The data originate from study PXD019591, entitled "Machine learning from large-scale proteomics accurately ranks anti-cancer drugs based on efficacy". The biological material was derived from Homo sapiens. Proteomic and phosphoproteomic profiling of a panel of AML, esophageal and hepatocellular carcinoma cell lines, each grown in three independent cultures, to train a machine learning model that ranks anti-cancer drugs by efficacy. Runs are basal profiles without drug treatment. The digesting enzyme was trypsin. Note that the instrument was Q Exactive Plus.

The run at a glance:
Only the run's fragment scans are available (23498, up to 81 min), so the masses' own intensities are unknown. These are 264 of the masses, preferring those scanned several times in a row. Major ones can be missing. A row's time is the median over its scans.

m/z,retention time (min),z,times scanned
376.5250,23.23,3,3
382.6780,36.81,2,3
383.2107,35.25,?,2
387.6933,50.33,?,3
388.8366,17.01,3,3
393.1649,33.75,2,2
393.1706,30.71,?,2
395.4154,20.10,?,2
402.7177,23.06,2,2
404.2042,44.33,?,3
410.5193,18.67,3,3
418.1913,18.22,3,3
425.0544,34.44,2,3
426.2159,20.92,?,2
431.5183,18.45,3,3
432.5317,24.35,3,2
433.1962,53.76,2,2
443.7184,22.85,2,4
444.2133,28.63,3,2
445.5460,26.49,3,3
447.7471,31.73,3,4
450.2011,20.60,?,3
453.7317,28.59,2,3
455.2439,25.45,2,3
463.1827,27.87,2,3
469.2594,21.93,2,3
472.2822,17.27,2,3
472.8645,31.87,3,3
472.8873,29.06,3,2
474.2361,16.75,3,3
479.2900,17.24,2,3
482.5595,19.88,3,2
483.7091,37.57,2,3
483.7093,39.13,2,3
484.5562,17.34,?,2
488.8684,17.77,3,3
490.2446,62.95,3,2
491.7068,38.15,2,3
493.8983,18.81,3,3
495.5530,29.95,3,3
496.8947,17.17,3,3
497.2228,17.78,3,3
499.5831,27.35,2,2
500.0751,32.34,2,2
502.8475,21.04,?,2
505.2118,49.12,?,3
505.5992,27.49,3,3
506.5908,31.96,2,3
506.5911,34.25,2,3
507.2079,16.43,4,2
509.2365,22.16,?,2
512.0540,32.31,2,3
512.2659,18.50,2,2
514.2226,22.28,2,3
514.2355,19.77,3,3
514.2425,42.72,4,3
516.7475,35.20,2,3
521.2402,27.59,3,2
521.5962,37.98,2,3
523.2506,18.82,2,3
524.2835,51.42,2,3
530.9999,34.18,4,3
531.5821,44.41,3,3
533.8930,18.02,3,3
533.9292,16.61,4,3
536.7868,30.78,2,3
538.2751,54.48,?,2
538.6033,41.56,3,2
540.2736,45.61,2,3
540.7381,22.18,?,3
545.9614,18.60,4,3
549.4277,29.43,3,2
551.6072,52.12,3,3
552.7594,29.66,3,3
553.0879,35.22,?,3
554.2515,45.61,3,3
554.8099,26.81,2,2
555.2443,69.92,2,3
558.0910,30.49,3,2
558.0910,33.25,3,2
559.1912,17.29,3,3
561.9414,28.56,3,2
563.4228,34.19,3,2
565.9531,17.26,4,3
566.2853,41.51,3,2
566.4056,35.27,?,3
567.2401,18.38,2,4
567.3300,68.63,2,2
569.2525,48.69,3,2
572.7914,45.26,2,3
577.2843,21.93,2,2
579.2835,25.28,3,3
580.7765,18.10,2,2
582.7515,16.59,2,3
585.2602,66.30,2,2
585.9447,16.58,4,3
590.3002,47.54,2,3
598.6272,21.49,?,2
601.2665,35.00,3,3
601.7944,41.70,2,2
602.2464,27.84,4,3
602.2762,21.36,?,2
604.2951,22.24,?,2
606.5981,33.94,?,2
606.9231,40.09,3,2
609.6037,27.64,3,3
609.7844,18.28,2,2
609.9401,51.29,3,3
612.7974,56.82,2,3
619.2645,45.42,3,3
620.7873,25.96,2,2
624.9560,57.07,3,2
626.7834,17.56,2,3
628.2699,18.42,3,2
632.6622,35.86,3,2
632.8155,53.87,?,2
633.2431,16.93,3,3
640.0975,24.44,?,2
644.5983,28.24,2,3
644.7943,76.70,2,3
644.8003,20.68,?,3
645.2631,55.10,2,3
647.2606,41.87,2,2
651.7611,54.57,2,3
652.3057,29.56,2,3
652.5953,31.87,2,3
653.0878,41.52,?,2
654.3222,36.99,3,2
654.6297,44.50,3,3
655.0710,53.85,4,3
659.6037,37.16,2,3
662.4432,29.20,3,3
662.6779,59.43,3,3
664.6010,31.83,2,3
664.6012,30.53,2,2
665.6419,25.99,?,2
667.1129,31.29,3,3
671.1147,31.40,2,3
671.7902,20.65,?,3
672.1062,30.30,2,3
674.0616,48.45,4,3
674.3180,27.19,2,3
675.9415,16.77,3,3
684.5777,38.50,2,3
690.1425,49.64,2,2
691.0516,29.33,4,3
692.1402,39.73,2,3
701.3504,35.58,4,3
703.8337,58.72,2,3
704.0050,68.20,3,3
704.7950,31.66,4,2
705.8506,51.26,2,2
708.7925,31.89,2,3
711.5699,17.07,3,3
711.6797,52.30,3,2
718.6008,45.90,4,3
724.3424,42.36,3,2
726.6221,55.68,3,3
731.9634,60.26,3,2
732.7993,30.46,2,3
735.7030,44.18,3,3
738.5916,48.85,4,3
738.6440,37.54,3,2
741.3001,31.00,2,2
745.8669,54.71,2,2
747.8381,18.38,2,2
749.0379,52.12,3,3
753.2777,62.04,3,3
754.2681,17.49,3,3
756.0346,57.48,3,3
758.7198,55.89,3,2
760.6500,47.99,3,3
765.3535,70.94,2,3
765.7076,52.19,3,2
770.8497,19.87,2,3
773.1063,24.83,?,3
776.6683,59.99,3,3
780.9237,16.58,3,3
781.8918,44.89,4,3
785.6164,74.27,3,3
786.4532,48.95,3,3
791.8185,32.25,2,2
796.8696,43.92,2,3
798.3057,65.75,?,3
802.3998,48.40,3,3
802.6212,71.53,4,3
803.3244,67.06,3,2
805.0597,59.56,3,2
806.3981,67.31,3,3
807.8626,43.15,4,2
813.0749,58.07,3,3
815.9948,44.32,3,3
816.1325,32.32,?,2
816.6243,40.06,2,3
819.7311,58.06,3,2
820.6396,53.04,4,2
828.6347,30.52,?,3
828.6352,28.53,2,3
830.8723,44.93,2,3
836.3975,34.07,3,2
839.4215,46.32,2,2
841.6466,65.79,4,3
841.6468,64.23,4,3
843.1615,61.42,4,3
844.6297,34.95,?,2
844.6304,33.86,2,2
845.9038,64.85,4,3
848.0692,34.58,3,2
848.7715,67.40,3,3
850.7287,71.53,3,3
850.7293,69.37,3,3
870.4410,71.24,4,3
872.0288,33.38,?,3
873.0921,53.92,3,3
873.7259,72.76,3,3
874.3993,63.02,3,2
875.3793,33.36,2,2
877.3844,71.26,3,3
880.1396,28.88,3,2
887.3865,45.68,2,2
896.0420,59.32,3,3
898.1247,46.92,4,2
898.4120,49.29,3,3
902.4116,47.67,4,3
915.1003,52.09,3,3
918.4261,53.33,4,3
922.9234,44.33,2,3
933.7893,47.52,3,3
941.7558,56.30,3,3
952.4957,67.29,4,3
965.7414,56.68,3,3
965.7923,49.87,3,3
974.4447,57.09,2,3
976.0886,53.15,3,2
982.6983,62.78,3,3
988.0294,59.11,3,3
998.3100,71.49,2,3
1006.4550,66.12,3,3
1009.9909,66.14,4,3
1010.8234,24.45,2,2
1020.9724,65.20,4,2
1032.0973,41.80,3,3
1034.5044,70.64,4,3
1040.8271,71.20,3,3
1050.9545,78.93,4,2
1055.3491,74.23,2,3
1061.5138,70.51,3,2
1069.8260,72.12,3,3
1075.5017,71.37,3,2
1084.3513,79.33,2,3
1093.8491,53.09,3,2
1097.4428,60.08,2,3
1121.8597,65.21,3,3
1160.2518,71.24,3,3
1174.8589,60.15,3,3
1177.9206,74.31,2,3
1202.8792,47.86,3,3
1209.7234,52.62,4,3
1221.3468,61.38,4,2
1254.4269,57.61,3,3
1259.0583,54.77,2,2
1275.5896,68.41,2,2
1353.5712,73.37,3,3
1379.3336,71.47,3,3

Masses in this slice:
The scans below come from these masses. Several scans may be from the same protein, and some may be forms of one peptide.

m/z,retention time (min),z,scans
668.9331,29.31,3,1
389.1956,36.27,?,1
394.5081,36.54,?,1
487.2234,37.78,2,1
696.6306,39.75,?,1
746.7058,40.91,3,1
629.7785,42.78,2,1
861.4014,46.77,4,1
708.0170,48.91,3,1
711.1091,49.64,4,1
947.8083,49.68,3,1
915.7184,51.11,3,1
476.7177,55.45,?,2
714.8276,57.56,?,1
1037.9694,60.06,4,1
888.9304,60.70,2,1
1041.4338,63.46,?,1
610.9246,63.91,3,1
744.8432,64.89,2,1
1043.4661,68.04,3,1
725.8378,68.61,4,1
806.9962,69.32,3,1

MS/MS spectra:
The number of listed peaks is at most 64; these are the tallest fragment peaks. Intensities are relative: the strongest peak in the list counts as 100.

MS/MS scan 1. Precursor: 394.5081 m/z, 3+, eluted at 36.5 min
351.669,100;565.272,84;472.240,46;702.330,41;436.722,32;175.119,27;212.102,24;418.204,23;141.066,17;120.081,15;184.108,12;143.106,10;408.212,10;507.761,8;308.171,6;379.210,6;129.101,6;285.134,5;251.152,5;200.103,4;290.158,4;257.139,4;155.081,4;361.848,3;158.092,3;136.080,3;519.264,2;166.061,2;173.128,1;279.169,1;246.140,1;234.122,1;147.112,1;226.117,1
Suggested sequence: S(+79.97)AAGLHFQDR
Confidence: very strong
Alternatives: -
From: PML-RARA-regulated adapter molecule 1 (PRAM1, Q96QH2)
Fragment ions:
351.669: y5^2+
565.272: y4
472.240: y8^2+
702.330: y5
436.722: y7^2+
175.119: y1
212.102: b3-H3PO4
418.204: y3
141.066: b2-H3PO4
120.081: Imm-F
408.212: y6^2+
507.761: y9^2+
308.171: internal GLH
379.210: internal AGLH
285.134: internal HF
251.152: internal LH
200.103: internal AAG
257.139: internal HF-CO
361.848: p-H3PO4^3+
158.092: y1-NH3
519.264: b6-H3PO4

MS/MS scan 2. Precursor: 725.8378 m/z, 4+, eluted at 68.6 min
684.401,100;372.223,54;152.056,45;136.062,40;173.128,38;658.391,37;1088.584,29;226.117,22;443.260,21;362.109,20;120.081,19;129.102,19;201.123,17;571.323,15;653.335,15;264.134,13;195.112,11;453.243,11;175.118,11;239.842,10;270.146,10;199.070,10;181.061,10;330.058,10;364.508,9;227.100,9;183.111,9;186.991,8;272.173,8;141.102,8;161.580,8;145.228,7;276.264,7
Suggested sequence: TVLS(+79.97)LFDEEEDKMEDQNIIQAPQK
Confidence: weak
Alternatives: -
From: WASH complex subunit 2A (WASHC2A, Q641Q2) (or a close relative), if the peptide is right
Fragment ions:
684.401: y6
372.223: y3
173.128: a2
226.117: internal PQ
443.260: y4
120.081: Imm-F
129.102: y1-H2O
201.123: b2
571.323: y5
183.111: b2-H2O

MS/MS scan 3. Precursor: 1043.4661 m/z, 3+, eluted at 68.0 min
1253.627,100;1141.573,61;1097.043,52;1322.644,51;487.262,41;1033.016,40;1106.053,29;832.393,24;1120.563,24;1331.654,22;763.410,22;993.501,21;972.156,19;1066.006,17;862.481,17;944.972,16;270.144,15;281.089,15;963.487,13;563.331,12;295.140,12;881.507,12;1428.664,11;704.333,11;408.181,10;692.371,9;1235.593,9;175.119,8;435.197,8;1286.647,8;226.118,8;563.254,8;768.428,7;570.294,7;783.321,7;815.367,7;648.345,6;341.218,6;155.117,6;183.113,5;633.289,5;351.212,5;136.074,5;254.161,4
Suggested sequence: S(+79.97)LSSS(+79.97)PQAQPPRPAELSDEEVAELFQR
Confidence: moderate
Alternatives: S(+79.97)LSS(+79.97)SPQAQPPRPAELSDEEVAELFQR [very weak]
From: GRIP1-associated protein 1 (GRIPAP1, Q4V328)
Fragment ions (first sequence):
1141.573: y20^2+
1097.043: y19-H2O^2+
487.262: y8-H2O^2+
1033.016: y18-H2O^2+
1106.053: y19^2+
1120.563: y9
763.410: y6
993.501: y17^2+
862.481: y7
944.972: y16^2+
270.144: b3-H3PO4
281.089: b2
563.331: y4
1428.664: b26-H3PO4^2+
692.371: y5
1235.593: y10
175.119: y1
226.118: internal PQ
648.345: internal PPRPAE
183.113: b2-H3PO4
351.212: internal PPR
254.161: internal PR

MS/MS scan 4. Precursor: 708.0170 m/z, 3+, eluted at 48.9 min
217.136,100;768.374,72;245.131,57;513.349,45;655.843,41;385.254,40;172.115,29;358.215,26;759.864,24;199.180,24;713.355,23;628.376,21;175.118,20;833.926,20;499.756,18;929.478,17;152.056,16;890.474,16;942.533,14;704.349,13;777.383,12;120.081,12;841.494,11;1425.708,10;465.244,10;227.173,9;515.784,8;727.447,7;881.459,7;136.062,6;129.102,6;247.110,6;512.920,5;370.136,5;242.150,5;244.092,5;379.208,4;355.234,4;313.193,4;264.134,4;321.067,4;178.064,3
Suggested sequence: MILIQDGS(+79.97)QNTNVDKPLR
Confidence: very strong
Alternatives: -
From: Far upstream element-binding protein 2 (KHSRP, Q92945)
Fragment ions:
217.136: a2
245.131: b2
513.349: y4
655.843: y12-H3PO4^2+
385.254: y3
358.215: b3
199.180: internal IL-CO
713.355: y13-H3PO4^2+
628.376: y5
175.118: y1
833.926: y15-H3PO4^2+
890.474: y16-H3PO4^2+
942.533: y8
777.383: y14-H3PO4^2+
841.494: y7
1425.708: y13-H3PO4
227.173: internal IL
727.447: y6
242.150: internal IQ
244.092: internal QD
355.234: internal LIQ

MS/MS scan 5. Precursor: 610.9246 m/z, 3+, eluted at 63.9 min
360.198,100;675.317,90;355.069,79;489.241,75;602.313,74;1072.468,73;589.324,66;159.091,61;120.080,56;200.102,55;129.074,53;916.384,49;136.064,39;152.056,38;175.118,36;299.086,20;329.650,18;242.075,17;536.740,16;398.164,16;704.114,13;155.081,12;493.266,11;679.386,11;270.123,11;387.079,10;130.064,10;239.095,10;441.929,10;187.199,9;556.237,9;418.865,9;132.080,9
Suggested sequence: GAAQWFGVS(+79.97)GDWEGQR
Confidence: strong
Alternatives: -
From: Inactive rhomboid protein 2 (RHBDF2, Q6PJF5)
Fragment ions:
360.198: y3
675.317: y5
489.241: y4
1072.468: y10-H3PO4
159.091: Imm-W
120.080: Imm-F
200.102: b3
916.384: y8-H3PO4
175.118: y1
329.650: y5-NH3^2+
536.740: y10-H3PO4^2+

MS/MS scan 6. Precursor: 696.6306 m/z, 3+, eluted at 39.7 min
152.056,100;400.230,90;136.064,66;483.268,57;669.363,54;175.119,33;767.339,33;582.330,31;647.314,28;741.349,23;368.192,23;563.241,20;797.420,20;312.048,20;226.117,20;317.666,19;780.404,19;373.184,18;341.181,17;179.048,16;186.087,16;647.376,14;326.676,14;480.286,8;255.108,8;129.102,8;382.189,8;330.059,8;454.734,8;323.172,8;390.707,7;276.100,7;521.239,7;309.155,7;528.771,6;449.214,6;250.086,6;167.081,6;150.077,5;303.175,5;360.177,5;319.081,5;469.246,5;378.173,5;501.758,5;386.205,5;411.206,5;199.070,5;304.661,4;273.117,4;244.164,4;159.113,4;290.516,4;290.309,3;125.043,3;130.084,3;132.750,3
Suggested sequence: QGSITS(+79.97)PQANEQSVT(+79.97)PQR
Confidence: strong
Alternatives: QGSIT(+79.97)SPQANEQSVT(+79.97)PQR [very weak]
From: Serine/arginine repetitive matrix protein 2 (SRRM2, Q9UQ35)
Fragment ions (first sequence):
400.230: y3
483.268: y4-H3PO4
669.363: y6-H3PO4
175.119: y1
767.339: y6
582.330: y5-H3PO4
368.192: b4-H2O
563.241: y4-H2O
797.420: y7-H3PO4
226.117: internal PQ
186.087: b2
255.108: b3-H2O
303.175: y2
469.246: b5-H2O
386.205: b4
273.117: b3

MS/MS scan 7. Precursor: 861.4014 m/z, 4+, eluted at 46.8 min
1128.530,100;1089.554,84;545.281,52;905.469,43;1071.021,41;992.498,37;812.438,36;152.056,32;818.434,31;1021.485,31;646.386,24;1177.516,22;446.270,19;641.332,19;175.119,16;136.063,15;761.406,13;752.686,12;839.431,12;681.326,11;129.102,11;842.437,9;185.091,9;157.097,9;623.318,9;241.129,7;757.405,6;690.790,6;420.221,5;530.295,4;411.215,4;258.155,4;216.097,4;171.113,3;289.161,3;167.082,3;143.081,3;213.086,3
Suggested sequence: TRPASQPTPFALHHAAS(+79.97)C(+57.02)EVDPSSGDSISLAR
Confidence: strong
Alternatives: -
From: Calmodulin-regulated spectrin-associated protein 1 (CAMSAP1, Q5T5Y3)
Fragment ions:
1128.530: b21-H3PO4^2+
1089.554: y11
545.281: y11^2+
905.469: y9
1071.021: b20-H3PO4^2+
992.498: y10
818.434: y8
1021.485: b19-H3PO4^2+
646.386: y6
1177.516: b21^2+
446.270: y4
641.332: b6
175.119: y1
761.406: y7
839.431: b8
842.437: b16^2+
185.091: internal PS
157.097: internal PS-CO
623.318: b6-H2O
241.129: b2-NH3
420.221: b8^2+
411.215: b8-H2O^2+
258.155: b2
216.097: internal SQ
167.082: internal PS-H2O
143.081: internal AA
213.086: internal DP

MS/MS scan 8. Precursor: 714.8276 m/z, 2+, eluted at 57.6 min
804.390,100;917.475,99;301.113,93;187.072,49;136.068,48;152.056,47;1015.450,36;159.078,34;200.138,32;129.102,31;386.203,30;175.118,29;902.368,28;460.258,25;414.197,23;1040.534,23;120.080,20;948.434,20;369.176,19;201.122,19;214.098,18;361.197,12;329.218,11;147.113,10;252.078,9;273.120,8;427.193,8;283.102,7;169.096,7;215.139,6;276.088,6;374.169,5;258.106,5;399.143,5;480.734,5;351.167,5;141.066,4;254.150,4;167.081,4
Suggested sequence: DANILSEQMS(+79.97)LK
Confidence: strong
Alternatives: -
From: Calmodulin-regulated spectrin-associated protein 1 (CAMSAP1, Q5T5Y3)
Fragment ions:
804.390: y7-H3PO4
917.475: y8-H3PO4
301.113: b3
187.072: b2
1015.450: y8
159.078: a2
129.102: y1-H2O
386.203: a4
902.368: y7
460.258: y4-H3PO4
414.197: b4
201.122: internal LS
329.218: y3-H3PO4
147.113: y1
273.120: a3
427.193: y3
283.102: b3-H2O
258.106: internal EQ

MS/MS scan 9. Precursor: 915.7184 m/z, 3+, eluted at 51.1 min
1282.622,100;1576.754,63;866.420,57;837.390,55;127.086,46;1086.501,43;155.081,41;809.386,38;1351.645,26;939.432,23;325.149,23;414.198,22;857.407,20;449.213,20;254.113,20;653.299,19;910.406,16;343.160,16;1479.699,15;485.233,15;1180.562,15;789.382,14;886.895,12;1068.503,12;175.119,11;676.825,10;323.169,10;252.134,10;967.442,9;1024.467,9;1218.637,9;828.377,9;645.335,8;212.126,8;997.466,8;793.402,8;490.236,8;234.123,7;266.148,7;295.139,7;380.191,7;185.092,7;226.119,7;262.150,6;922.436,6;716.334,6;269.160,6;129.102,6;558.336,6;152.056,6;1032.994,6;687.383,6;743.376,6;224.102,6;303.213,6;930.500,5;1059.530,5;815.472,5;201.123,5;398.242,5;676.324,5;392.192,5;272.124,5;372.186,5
Suggested sequence: (+42.01)-AASAAAASAAAASAASGS(+79.97)PGPGEGS(+79.97)AGGEKR
Confidence: moderate
Alternatives: (+42.01)-AASAAAASAAAASAAS(+79.97)GSPGPGEGS(+79.97)AGGEKR [very weak]; (+42.01)-AASAAAAS(+79.97)AAAASAASGSPGPGEGS(+79.97)AGGEKR [very weak]; (+42.01)-AASAAAASAAAAS(+79.97)AASGSPGPGEGS(+79.97)AGGEKR [very weak]
From: Transcription intermediary factor 1-beta (TRIM28, Q13263)
Fragment ions (first sequence):
325.149: b4-H2O
414.198: b5
254.113: b3-H2O
343.160: b4
485.233: b6
1180.562: y13-H3PO4
175.119: y1
252.134: internal PGP
185.092: b2
743.376: y8-H3PO4
303.213: y2
272.124: b3
372.186: internal GGEK

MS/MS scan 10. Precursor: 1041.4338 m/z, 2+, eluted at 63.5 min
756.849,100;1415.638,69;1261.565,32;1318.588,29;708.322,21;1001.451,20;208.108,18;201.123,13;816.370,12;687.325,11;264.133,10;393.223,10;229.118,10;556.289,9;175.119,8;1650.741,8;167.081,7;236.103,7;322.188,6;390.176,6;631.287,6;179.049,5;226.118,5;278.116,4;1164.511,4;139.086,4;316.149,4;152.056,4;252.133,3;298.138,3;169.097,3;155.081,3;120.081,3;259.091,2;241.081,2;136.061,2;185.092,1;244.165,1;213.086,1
Suggested sequence: DLSSS(+79.97)PPGPYGQEMYAFR
Confidence: moderate
Alternatives: DLSS(+79.97)SPPGPYGQEMYAFR [very weak]
From: 5'-AMP-activated protein kinase subunit beta-2 (PRKAB2, O43741)
Fragment ions (first sequence):
756.849: y13^2+
1415.638: y12
1261.565: y10
1318.588: y11
708.322: y12^2+
1001.451: y8
201.123: a2
816.370: y6
687.325: y5
393.223: y3
229.118: b2
556.289: y4
175.119: y1
322.188: y2
631.287: y10^2+
1164.511: y9
316.149: b3
252.133: internal PPG
298.138: b3-H2O
155.081: internal PG
120.081: Imm-F

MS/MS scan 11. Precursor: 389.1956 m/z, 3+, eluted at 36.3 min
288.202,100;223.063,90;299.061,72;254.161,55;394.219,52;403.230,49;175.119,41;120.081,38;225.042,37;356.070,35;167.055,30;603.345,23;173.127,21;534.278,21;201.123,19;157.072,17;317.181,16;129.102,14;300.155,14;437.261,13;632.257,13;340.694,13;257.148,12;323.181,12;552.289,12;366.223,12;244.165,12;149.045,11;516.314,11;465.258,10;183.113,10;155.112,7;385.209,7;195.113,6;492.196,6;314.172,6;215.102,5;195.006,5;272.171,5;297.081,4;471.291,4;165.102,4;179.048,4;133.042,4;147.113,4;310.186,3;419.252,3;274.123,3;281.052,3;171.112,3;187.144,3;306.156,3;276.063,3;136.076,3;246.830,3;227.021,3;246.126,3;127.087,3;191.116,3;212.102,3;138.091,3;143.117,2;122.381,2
Suggested sequence: RPS(+79.97)AASIDLR
Confidence: very strong
Alternatives: -
From: PML-RARA-regulated adapter molecule 1 (PRAM1, Q96QH2)
Fragment ions:
288.202: y2
254.161: b2
394.219: b4-H3PO4
403.230: y3
175.119: y1
603.345: y5
632.257: b6-H2O
323.181: b3-H3PO4
552.289: b6-H3PO4
516.314: y4
465.258: b5-H3PO4
492.196: b4

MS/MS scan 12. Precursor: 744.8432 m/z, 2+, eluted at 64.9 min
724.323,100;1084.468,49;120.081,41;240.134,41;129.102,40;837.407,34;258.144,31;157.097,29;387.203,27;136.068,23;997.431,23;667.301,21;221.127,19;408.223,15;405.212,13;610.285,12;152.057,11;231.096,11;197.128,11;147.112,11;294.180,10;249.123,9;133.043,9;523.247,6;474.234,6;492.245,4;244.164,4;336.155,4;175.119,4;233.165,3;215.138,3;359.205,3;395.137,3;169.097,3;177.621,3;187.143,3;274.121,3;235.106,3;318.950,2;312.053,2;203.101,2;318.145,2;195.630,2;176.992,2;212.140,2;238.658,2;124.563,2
Suggested sequence: unidentified

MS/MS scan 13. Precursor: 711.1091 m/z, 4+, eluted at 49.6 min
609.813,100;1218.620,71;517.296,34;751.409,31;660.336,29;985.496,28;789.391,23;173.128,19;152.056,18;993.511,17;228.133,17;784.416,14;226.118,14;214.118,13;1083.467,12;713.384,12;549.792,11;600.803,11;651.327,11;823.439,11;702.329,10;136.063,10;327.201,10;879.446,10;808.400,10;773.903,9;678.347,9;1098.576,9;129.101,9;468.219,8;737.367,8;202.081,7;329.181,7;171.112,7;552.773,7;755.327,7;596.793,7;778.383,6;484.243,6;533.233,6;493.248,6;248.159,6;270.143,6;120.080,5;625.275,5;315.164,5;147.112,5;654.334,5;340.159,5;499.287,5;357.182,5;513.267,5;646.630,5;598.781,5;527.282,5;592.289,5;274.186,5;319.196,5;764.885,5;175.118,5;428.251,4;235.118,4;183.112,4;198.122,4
Suggested sequence: S(+79.97)ISKDSLASNIVNLTPQNQPHPTATK
Confidence: strong
Alternatives: SIS(+79.97)KDSLASNIVNLTPQNQPHPTATK [very weak]
From: Calmodulin-regulated spectrin-associated protein 1 (CAMSAP1, Q5T5Y3)
Fragment ions (first sequence):
609.813: y11^2+
1218.620: y11
517.296: y5
751.409: y7
660.336: y12^2+
985.496: b10-H3PO4
993.511: y9
228.133: internal NI
784.416: b8-H3PO4
226.118: internal PQ
214.118: internal VN
1083.467: b10
713.384: b7-H3PO4
549.792: b11-H3PO4^2+
600.803: y11-H2O^2+
651.327: y12-H2O^2+
823.439: y15^2+
702.329: internal PQNQPH
327.201: internal NIV
773.903: y14^2+
1098.576: b11-H3PO4
129.101: y1-H2O
468.219: internal PQNQ
202.081: internal SN
329.181: internal NLT
552.773: y10-NH3^2+
533.233: b10-H2O^2+
493.248: b10-H3PO4^2+
248.159: y2
270.143: b3-H3PO4
315.164: internal SNI
147.112: y1
340.159: internal PQN
499.287: y5-H2O
513.267: b5-H3PO4
598.781: b11^2+
319.196: y3
428.251: internal VNLT
235.118: internal PH
183.112: b2-H3PO4
198.122: internal PQ-CO

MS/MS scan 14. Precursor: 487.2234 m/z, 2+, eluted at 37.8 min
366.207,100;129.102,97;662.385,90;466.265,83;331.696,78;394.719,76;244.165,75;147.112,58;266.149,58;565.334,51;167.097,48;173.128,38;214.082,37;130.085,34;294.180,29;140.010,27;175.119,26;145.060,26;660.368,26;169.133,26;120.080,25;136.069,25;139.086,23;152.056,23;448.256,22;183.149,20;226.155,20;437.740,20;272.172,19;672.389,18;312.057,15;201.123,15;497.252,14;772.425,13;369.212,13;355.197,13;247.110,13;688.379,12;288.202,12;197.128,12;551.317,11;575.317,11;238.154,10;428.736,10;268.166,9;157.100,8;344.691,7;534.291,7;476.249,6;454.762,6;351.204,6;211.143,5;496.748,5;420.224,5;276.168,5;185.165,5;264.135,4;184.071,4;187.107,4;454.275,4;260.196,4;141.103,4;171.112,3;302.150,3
Suggested sequence: SGS(+79.97)PVATFK
Confidence: very strong
Alternatives: -
From: Glutamate-rich WD repeat-containing protein 1 (GRWD1, Q9BQ67)
Fragment ions:
366.207: y7-H3PO4^2+
129.102: y1-H2O
662.385: y6
466.265: y4
331.696: y6^2+
394.719: y8-H3PO4^2+
147.112: y1
565.334: y5
214.082: b3-H3PO4
130.085: y1-NH3
294.180: y2
145.060: b2
169.133: internal PV-CO
120.080: Imm-F
448.256: y4-H2O
312.057: b3
369.212: internal PVAT
197.128: internal PV
268.166: internal PVA
276.168: y2-H2O
171.112: internal VA

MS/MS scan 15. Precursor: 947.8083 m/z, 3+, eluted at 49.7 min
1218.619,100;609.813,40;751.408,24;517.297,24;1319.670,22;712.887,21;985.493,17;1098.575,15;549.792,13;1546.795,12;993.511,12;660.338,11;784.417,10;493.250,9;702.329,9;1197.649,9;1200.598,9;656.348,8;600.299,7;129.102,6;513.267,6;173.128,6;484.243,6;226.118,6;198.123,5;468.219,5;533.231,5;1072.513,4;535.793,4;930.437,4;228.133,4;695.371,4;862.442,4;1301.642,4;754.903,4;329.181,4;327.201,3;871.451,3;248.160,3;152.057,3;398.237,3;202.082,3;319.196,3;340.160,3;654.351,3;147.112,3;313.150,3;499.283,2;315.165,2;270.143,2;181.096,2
Suggested sequence: SIS(+79.97)KDSLASNIVNLTPQNQPHPTATK
Confidence: weak
Alternatives: S(+79.97)ISKDSLASNIVNLTPQNQPHPTATK [very weak]; SISKDS(+79.97)LASNIVNLTPQNQPHPTATK [very weak]
From: Calmodulin-regulated spectrin-associated protein 1 (CAMSAP1, Q5T5Y3)
Fragment ions (first sequence):
1218.619: y11
609.813: y11^2+
751.408: y7
517.297: y5
1319.670: y12
712.887: b14-H3PO4^2+
985.493: b10-H3PO4
1098.575: b11-H3PO4
549.792: b11-H3PO4^2+
1546.795: y14
993.511: y9
660.338: y12^2+
784.417: b8-H3PO4
493.250: b10-H3PO4^2+
702.329: internal PQNQPH
1197.649: b12-H3PO4
656.348: b13-H3PO4^2+
600.299: b6-H3PO4
129.102: y1-H2O
513.267: b5-H3PO4
173.128: a2
226.118: internal PQ
198.123: internal PQ-CO
468.219: internal PQNQ
533.231: b10-H2O^2+
228.133: internal NI
862.442: y8-NH3
329.181: internal NLT
327.201: internal NIV
871.451: b9-H3PO4
248.160: y2
398.237: b4-H3PO4
202.082: internal SN
319.196: y3
340.160: internal PQN
654.351: y6
147.112: y1
499.283: y5-H2O
315.165: internal SNI
270.143: b3-H3PO4

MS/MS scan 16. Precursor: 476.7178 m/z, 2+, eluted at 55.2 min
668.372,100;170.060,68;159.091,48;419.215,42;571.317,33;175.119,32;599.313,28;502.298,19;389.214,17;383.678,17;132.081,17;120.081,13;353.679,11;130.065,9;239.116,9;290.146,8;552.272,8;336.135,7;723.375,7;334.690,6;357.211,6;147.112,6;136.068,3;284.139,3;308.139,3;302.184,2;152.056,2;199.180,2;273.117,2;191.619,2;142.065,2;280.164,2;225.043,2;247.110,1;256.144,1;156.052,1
Suggested sequence: WPS(+79.97)LVDR
Confidence: very strong
Alternatives: -
From: Lysosomal-trafficking regulator (LYST, Q99698)
Fragment ions:
668.372: y6-H3PO4
159.091: Imm-W
571.317: y5-H3PO4
175.119: y1
502.298: y4
389.214: y3
383.678: y6^2+
290.146: y2
334.690: y6-H3PO4^2+
284.139: b2
273.117: y2-NH3
256.144: a2

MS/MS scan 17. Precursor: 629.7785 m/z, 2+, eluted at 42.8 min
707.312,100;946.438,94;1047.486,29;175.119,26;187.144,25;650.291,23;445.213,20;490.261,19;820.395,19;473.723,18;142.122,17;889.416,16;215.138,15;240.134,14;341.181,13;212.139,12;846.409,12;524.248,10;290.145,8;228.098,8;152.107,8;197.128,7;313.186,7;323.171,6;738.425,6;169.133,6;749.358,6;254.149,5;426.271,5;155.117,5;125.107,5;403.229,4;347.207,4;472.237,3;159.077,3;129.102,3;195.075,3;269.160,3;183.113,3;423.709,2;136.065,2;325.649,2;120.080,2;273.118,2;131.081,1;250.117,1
Suggested sequence: LTGS(+79.97)LGC(+57.02)SIDR
Confidence: very strong
Alternatives: -
From: Lysosomal-trafficking regulator (LYST, Q99698)
Fragment ions:
707.312: y6
946.438: y9-H3PO4
1047.486: y10-H3PO4
175.119: y1
187.144: a2
650.291: y5
445.213: y8-H3PO4^2+
490.261: y4
820.395: y7
473.723: y9-H3PO4^2+
889.416: y8-H3PO4
215.138: b2
341.181: b4-H3PO4
524.248: y10-H3PO4^2+
290.145: y2
197.128: b2-H2O
254.149: b3-H2O
403.229: y3
159.077: internal TG
325.649: y5^2+
273.118: y2-NH3
131.081: internal TG-CO

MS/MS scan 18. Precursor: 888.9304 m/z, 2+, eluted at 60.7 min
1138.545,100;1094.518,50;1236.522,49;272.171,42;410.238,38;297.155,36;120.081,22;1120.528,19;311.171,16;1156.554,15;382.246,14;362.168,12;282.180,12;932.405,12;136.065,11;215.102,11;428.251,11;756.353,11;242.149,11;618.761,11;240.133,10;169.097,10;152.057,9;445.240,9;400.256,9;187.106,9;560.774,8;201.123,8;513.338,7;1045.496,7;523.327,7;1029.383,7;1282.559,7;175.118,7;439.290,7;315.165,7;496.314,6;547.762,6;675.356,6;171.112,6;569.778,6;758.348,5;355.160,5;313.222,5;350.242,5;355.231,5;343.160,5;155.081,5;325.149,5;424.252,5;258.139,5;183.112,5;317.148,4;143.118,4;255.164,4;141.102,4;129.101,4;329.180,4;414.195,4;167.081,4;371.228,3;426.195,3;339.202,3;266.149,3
Suggested sequence: LSVAGIPGLDEANTS(+79.97)PR
Confidence: strong
Alternatives: -
From: Dedicator of cytokinesis protein 2 (DOCK2, Q92608)
Fragment ions:
1138.545: y11-H3PO4
1236.522: y11
272.171: y2
410.238: b5-H2O
282.180: b3-H2O
428.251: b5
242.149: internal AGI
618.761: y11^2+
169.097: internal SV-H2O
400.256: a5
187.106: internal SV
201.123: b2
523.327: b6-H2O
175.118: y1
315.165: internal SVAG
171.112: internal VA
569.778: y11-H3PO4^2+
155.081: internal PG
183.112: b2-H2O
143.118: internal VA-CO
371.228: b4
339.202: internal AGIP

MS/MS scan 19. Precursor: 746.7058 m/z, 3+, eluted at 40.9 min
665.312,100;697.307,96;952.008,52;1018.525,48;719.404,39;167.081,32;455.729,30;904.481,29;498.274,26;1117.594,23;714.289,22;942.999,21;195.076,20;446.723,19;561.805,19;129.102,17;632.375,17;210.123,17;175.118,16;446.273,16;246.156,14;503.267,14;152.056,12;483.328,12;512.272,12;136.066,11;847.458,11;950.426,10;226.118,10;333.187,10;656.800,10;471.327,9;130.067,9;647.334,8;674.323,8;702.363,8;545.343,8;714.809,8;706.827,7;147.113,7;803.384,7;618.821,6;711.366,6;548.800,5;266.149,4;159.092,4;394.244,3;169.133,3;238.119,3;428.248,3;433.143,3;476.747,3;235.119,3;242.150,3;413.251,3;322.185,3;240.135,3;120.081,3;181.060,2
Suggested sequence: AS(+79.97)PPITHHSIVNGQSSVLSAR
Confidence: strong
Alternatives: ASPPITHHS(+79.97)IVNGQSSVLSAR [very weak]
From: Forkhead box protein P2 (FOXP2, O15409)
Fragment ions (first sequence):
952.008: y18^2+
1018.525: y10
719.404: y7
455.729: b9-H3PO4^2+
904.481: y9
1117.594: y11
942.999: y18-H2O^2+
561.805: b11-H3PO4^2+
632.375: y6
175.118: y1
446.273: y4
246.156: y2
512.272: b10-H3PO4^2+
847.458: y8
333.187: y3
647.334: b13-H3PO4^2+
545.343: y5
618.821: b12-H3PO4^2+
711.366: b14-H3PO4^2+
238.119: b3-H3PO4
433.143: b4

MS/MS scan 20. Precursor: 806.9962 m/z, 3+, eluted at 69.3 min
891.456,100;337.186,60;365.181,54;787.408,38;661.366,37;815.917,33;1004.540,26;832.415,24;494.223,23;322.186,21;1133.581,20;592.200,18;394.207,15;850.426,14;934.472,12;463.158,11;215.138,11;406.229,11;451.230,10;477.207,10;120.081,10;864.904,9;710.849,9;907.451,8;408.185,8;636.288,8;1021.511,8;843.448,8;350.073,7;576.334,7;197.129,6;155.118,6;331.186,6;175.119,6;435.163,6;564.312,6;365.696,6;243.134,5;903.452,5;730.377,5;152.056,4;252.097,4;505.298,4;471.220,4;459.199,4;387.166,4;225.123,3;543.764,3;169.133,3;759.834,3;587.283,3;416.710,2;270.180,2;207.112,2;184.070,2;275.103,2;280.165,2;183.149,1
Suggested sequence: ELS(+79.97)NS(+79.97)PLRENSFGS(+79.97)PLEFR
Confidence: very strong
Alternatives: -
From: Serine/arginine repetitive matrix protein 2 (SRRM2, Q9UQ35)
Fragment ions:
787.408: y7-H3PO4
661.366: y5
815.917: y14-H3PO4^2+
322.186: y2
394.207: y7-H3PO4^2+
934.472: y8-H3PO4
215.138: a2
451.230: y3
120.081: Imm-F
864.904: y14^2+
710.849: y12-H3PO4^2+
1021.511: y9-H3PO4
331.186: y5^2+
175.119: y1
435.163: internal GS(+79.97)PL
564.312: y4
365.696: y6-H3PO4^2+
243.134: b2
730.377: y6-H3PO4
225.123: b2-H2O
759.834: y12^2+

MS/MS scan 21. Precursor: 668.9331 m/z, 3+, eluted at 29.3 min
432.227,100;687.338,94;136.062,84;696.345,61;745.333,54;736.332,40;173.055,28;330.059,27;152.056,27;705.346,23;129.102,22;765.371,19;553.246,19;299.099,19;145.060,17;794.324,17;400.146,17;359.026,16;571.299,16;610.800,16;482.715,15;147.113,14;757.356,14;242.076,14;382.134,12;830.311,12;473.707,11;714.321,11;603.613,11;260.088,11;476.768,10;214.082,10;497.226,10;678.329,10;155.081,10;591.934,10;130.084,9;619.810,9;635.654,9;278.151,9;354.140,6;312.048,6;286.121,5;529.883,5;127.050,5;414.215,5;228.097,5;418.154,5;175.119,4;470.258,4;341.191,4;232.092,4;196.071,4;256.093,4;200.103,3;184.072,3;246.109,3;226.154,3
Suggested sequence: DGSGTPSRHS(+79.97)LSGSS(+79.97)PGMK
Confidence: weak
Alternatives: DGSGTPS(+79.97)RHSLSGSS(+79.97)PGMK [very weak]; DGSGTPSRHS(+79.97)LSGS(+79.97)SPGMK [very weak]; DGSGTPSRHS(+79.97)LS(+79.97)GSSPGMK [very weak]
From: Serine/arginine repetitive matrix protein 2 (SRRM2, Q9UQ35)
Fragment ions (first sequence):
432.227: y4
745.333: y14-H3PO4^2+
173.055: b2
129.102: y1-H2O
299.099: b4-H2O
145.060: a2
794.324: y14^2+
400.146: b5-H2O
482.715: b10-H3PO4^2+
147.113: y1
242.076: b3-H2O
830.311: y8
260.088: b3
130.084: y1-NH3
278.151: y2
286.121: internal PGM
414.215: y4-H2O
228.097: internal SGT-H2O
418.154: b5
341.191: internal PSR
232.092: a3
246.109: internal SGT

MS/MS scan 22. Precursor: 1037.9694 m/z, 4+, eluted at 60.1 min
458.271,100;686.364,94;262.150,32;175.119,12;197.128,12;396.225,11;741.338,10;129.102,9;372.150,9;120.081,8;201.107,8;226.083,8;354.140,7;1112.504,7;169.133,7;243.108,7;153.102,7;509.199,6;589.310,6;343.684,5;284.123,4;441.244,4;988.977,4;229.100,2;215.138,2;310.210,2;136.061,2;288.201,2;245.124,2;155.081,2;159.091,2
Suggested sequence: QNEPGLQTEDVQKPPLQMDNSVFLDDDS(+79.97)NQPMPVSR
Confidence: weak
Alternatives: QNEPGLQTEDVQKPPLQMDNS(+79.97)VFLDDDSNQPMPVSR [very weak]
From: UPF0688 protein C1orf174 (C1orf174, Q8IYL3), if the peptide is right
Fragment ions (first sequence):
458.271: y4
686.364: y6
262.150: y2
175.119: y1
197.128: internal PV
396.225: internal PGLQ
372.150: b3
120.081: Imm-F
201.107: internal PM-CO
226.083: b2-NH3
354.140: b3-H2O
169.133: internal PV-CO
243.108: b2
509.199: b5-NH3
589.310: y5
343.684: y6^2+
284.123: internal EPG
441.244: y4-NH3
229.100: internal PM
245.124: y2-NH3
155.081: internal PG

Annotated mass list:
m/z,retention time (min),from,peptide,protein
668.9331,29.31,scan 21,DGSGTPSRHS(+79.97)LSGSS(+79.97)PGMK (site uncertain),SRRM2
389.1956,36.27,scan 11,RPS(+79.97)AASIDLR,PRAM1
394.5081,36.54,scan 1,S(+79.97)AAGLHFQDR,PRAM1
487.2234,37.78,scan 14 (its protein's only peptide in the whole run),SGS(+79.97)PVATFK,GRWD1 (rests on one peptide)
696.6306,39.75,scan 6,QGSITS(+79.97)PQANEQSVT(+79.97)PQR (site uncertain),SRRM2
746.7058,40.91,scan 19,AS(+79.97)PPITHHSIVNGQSSVLSAR (site uncertain),FOXP2
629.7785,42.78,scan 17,LTGS(+79.97)LGC(+57.02)SIDR,LYST
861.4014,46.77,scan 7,TRPASQPTPFALHHAAS(+79.97)C(+57.02)EVDPSSGDSISLAR,CAMSAP1
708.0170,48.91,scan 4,MILIQDGS(+79.97)QNTNVDKPLR,KHSRP
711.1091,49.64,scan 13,S(+79.97)ISKDSLASNIVNLTPQNQPHPTATK (site uncertain),CAMSAP1
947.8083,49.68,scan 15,SIS(+79.97)KDSLASNIVNLTPQNQPHPTATK (site uncertain),CAMSAP1
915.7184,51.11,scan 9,(+42.01)-AASAAAASAAAASAASGS(+79.97)PGPGEGS(+79.97)AGGEKR (site uncertain),TRIM28
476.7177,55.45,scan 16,WPS(+79.97)LVDR,LYST
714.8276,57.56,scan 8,DANILSEQMS(+79.97)LK,CAMSAP1
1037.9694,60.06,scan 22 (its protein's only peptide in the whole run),QNEPGLQTEDVQKPPLQMDNSVFLDDDS(+79.97)NQPMPVSR (only a guess),"C1orf174, if the peptide is right (rests on one peptide)"
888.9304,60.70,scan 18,LSVAGIPGLDEANTS(+79.97)PR,DOCK2
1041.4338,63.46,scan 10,DLSSS(+79.97)PPGPYGQEMYAFR (site uncertain),PRKAB2
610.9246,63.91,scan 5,GAAQWFGVS(+79.97)GDWEGQR,RHBDF2
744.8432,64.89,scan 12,unassigned,-
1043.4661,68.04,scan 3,S(+79.97)LSSS(+79.97)PQAQPPRPAELSDEEVAELFQR (site uncertain),GRIPAP1
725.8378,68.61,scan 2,TVLS(+79.97)LFDEEEDKMEDQNIIQAPQK (uncertain),"WASHC2A (or a close relative), if the peptide is right"
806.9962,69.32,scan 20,ELS(+79.97)NS(+79.97)PLRENSFGS(+79.97)PLEFR,SRRM2

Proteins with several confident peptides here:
- Scans 1 and 11: 2 peptides of PML-RARA-regulated adapter molecule 1 (PRAM1, Q96QH2). These scans cover residues 471-480 and 484-493 of its 670 residues.
- Scans 6, 20 and 21: 3 peptides of Serine/arginine repetitive matrix protein 2 (SRRM2, Q9UQ35). These scans cover residues 852-869, 1316-1334 and 1449-1467 of its 2752 residues.
- Scans 7, 8, 13 and 15: 3 peptides of Calmodulin-regulated spectrin-associated protein 1 (CAMSAP1, Q5T5Y3). These scans cover residues 466-523 and 1187-1198 of its 1602 residues.
- Scans 16 and 17: 2 peptides of Lysosomal-trafficking regulator (LYST, Q99698). These scans cover residues 2121-2131 and 2262-2268 of its 3801 residues.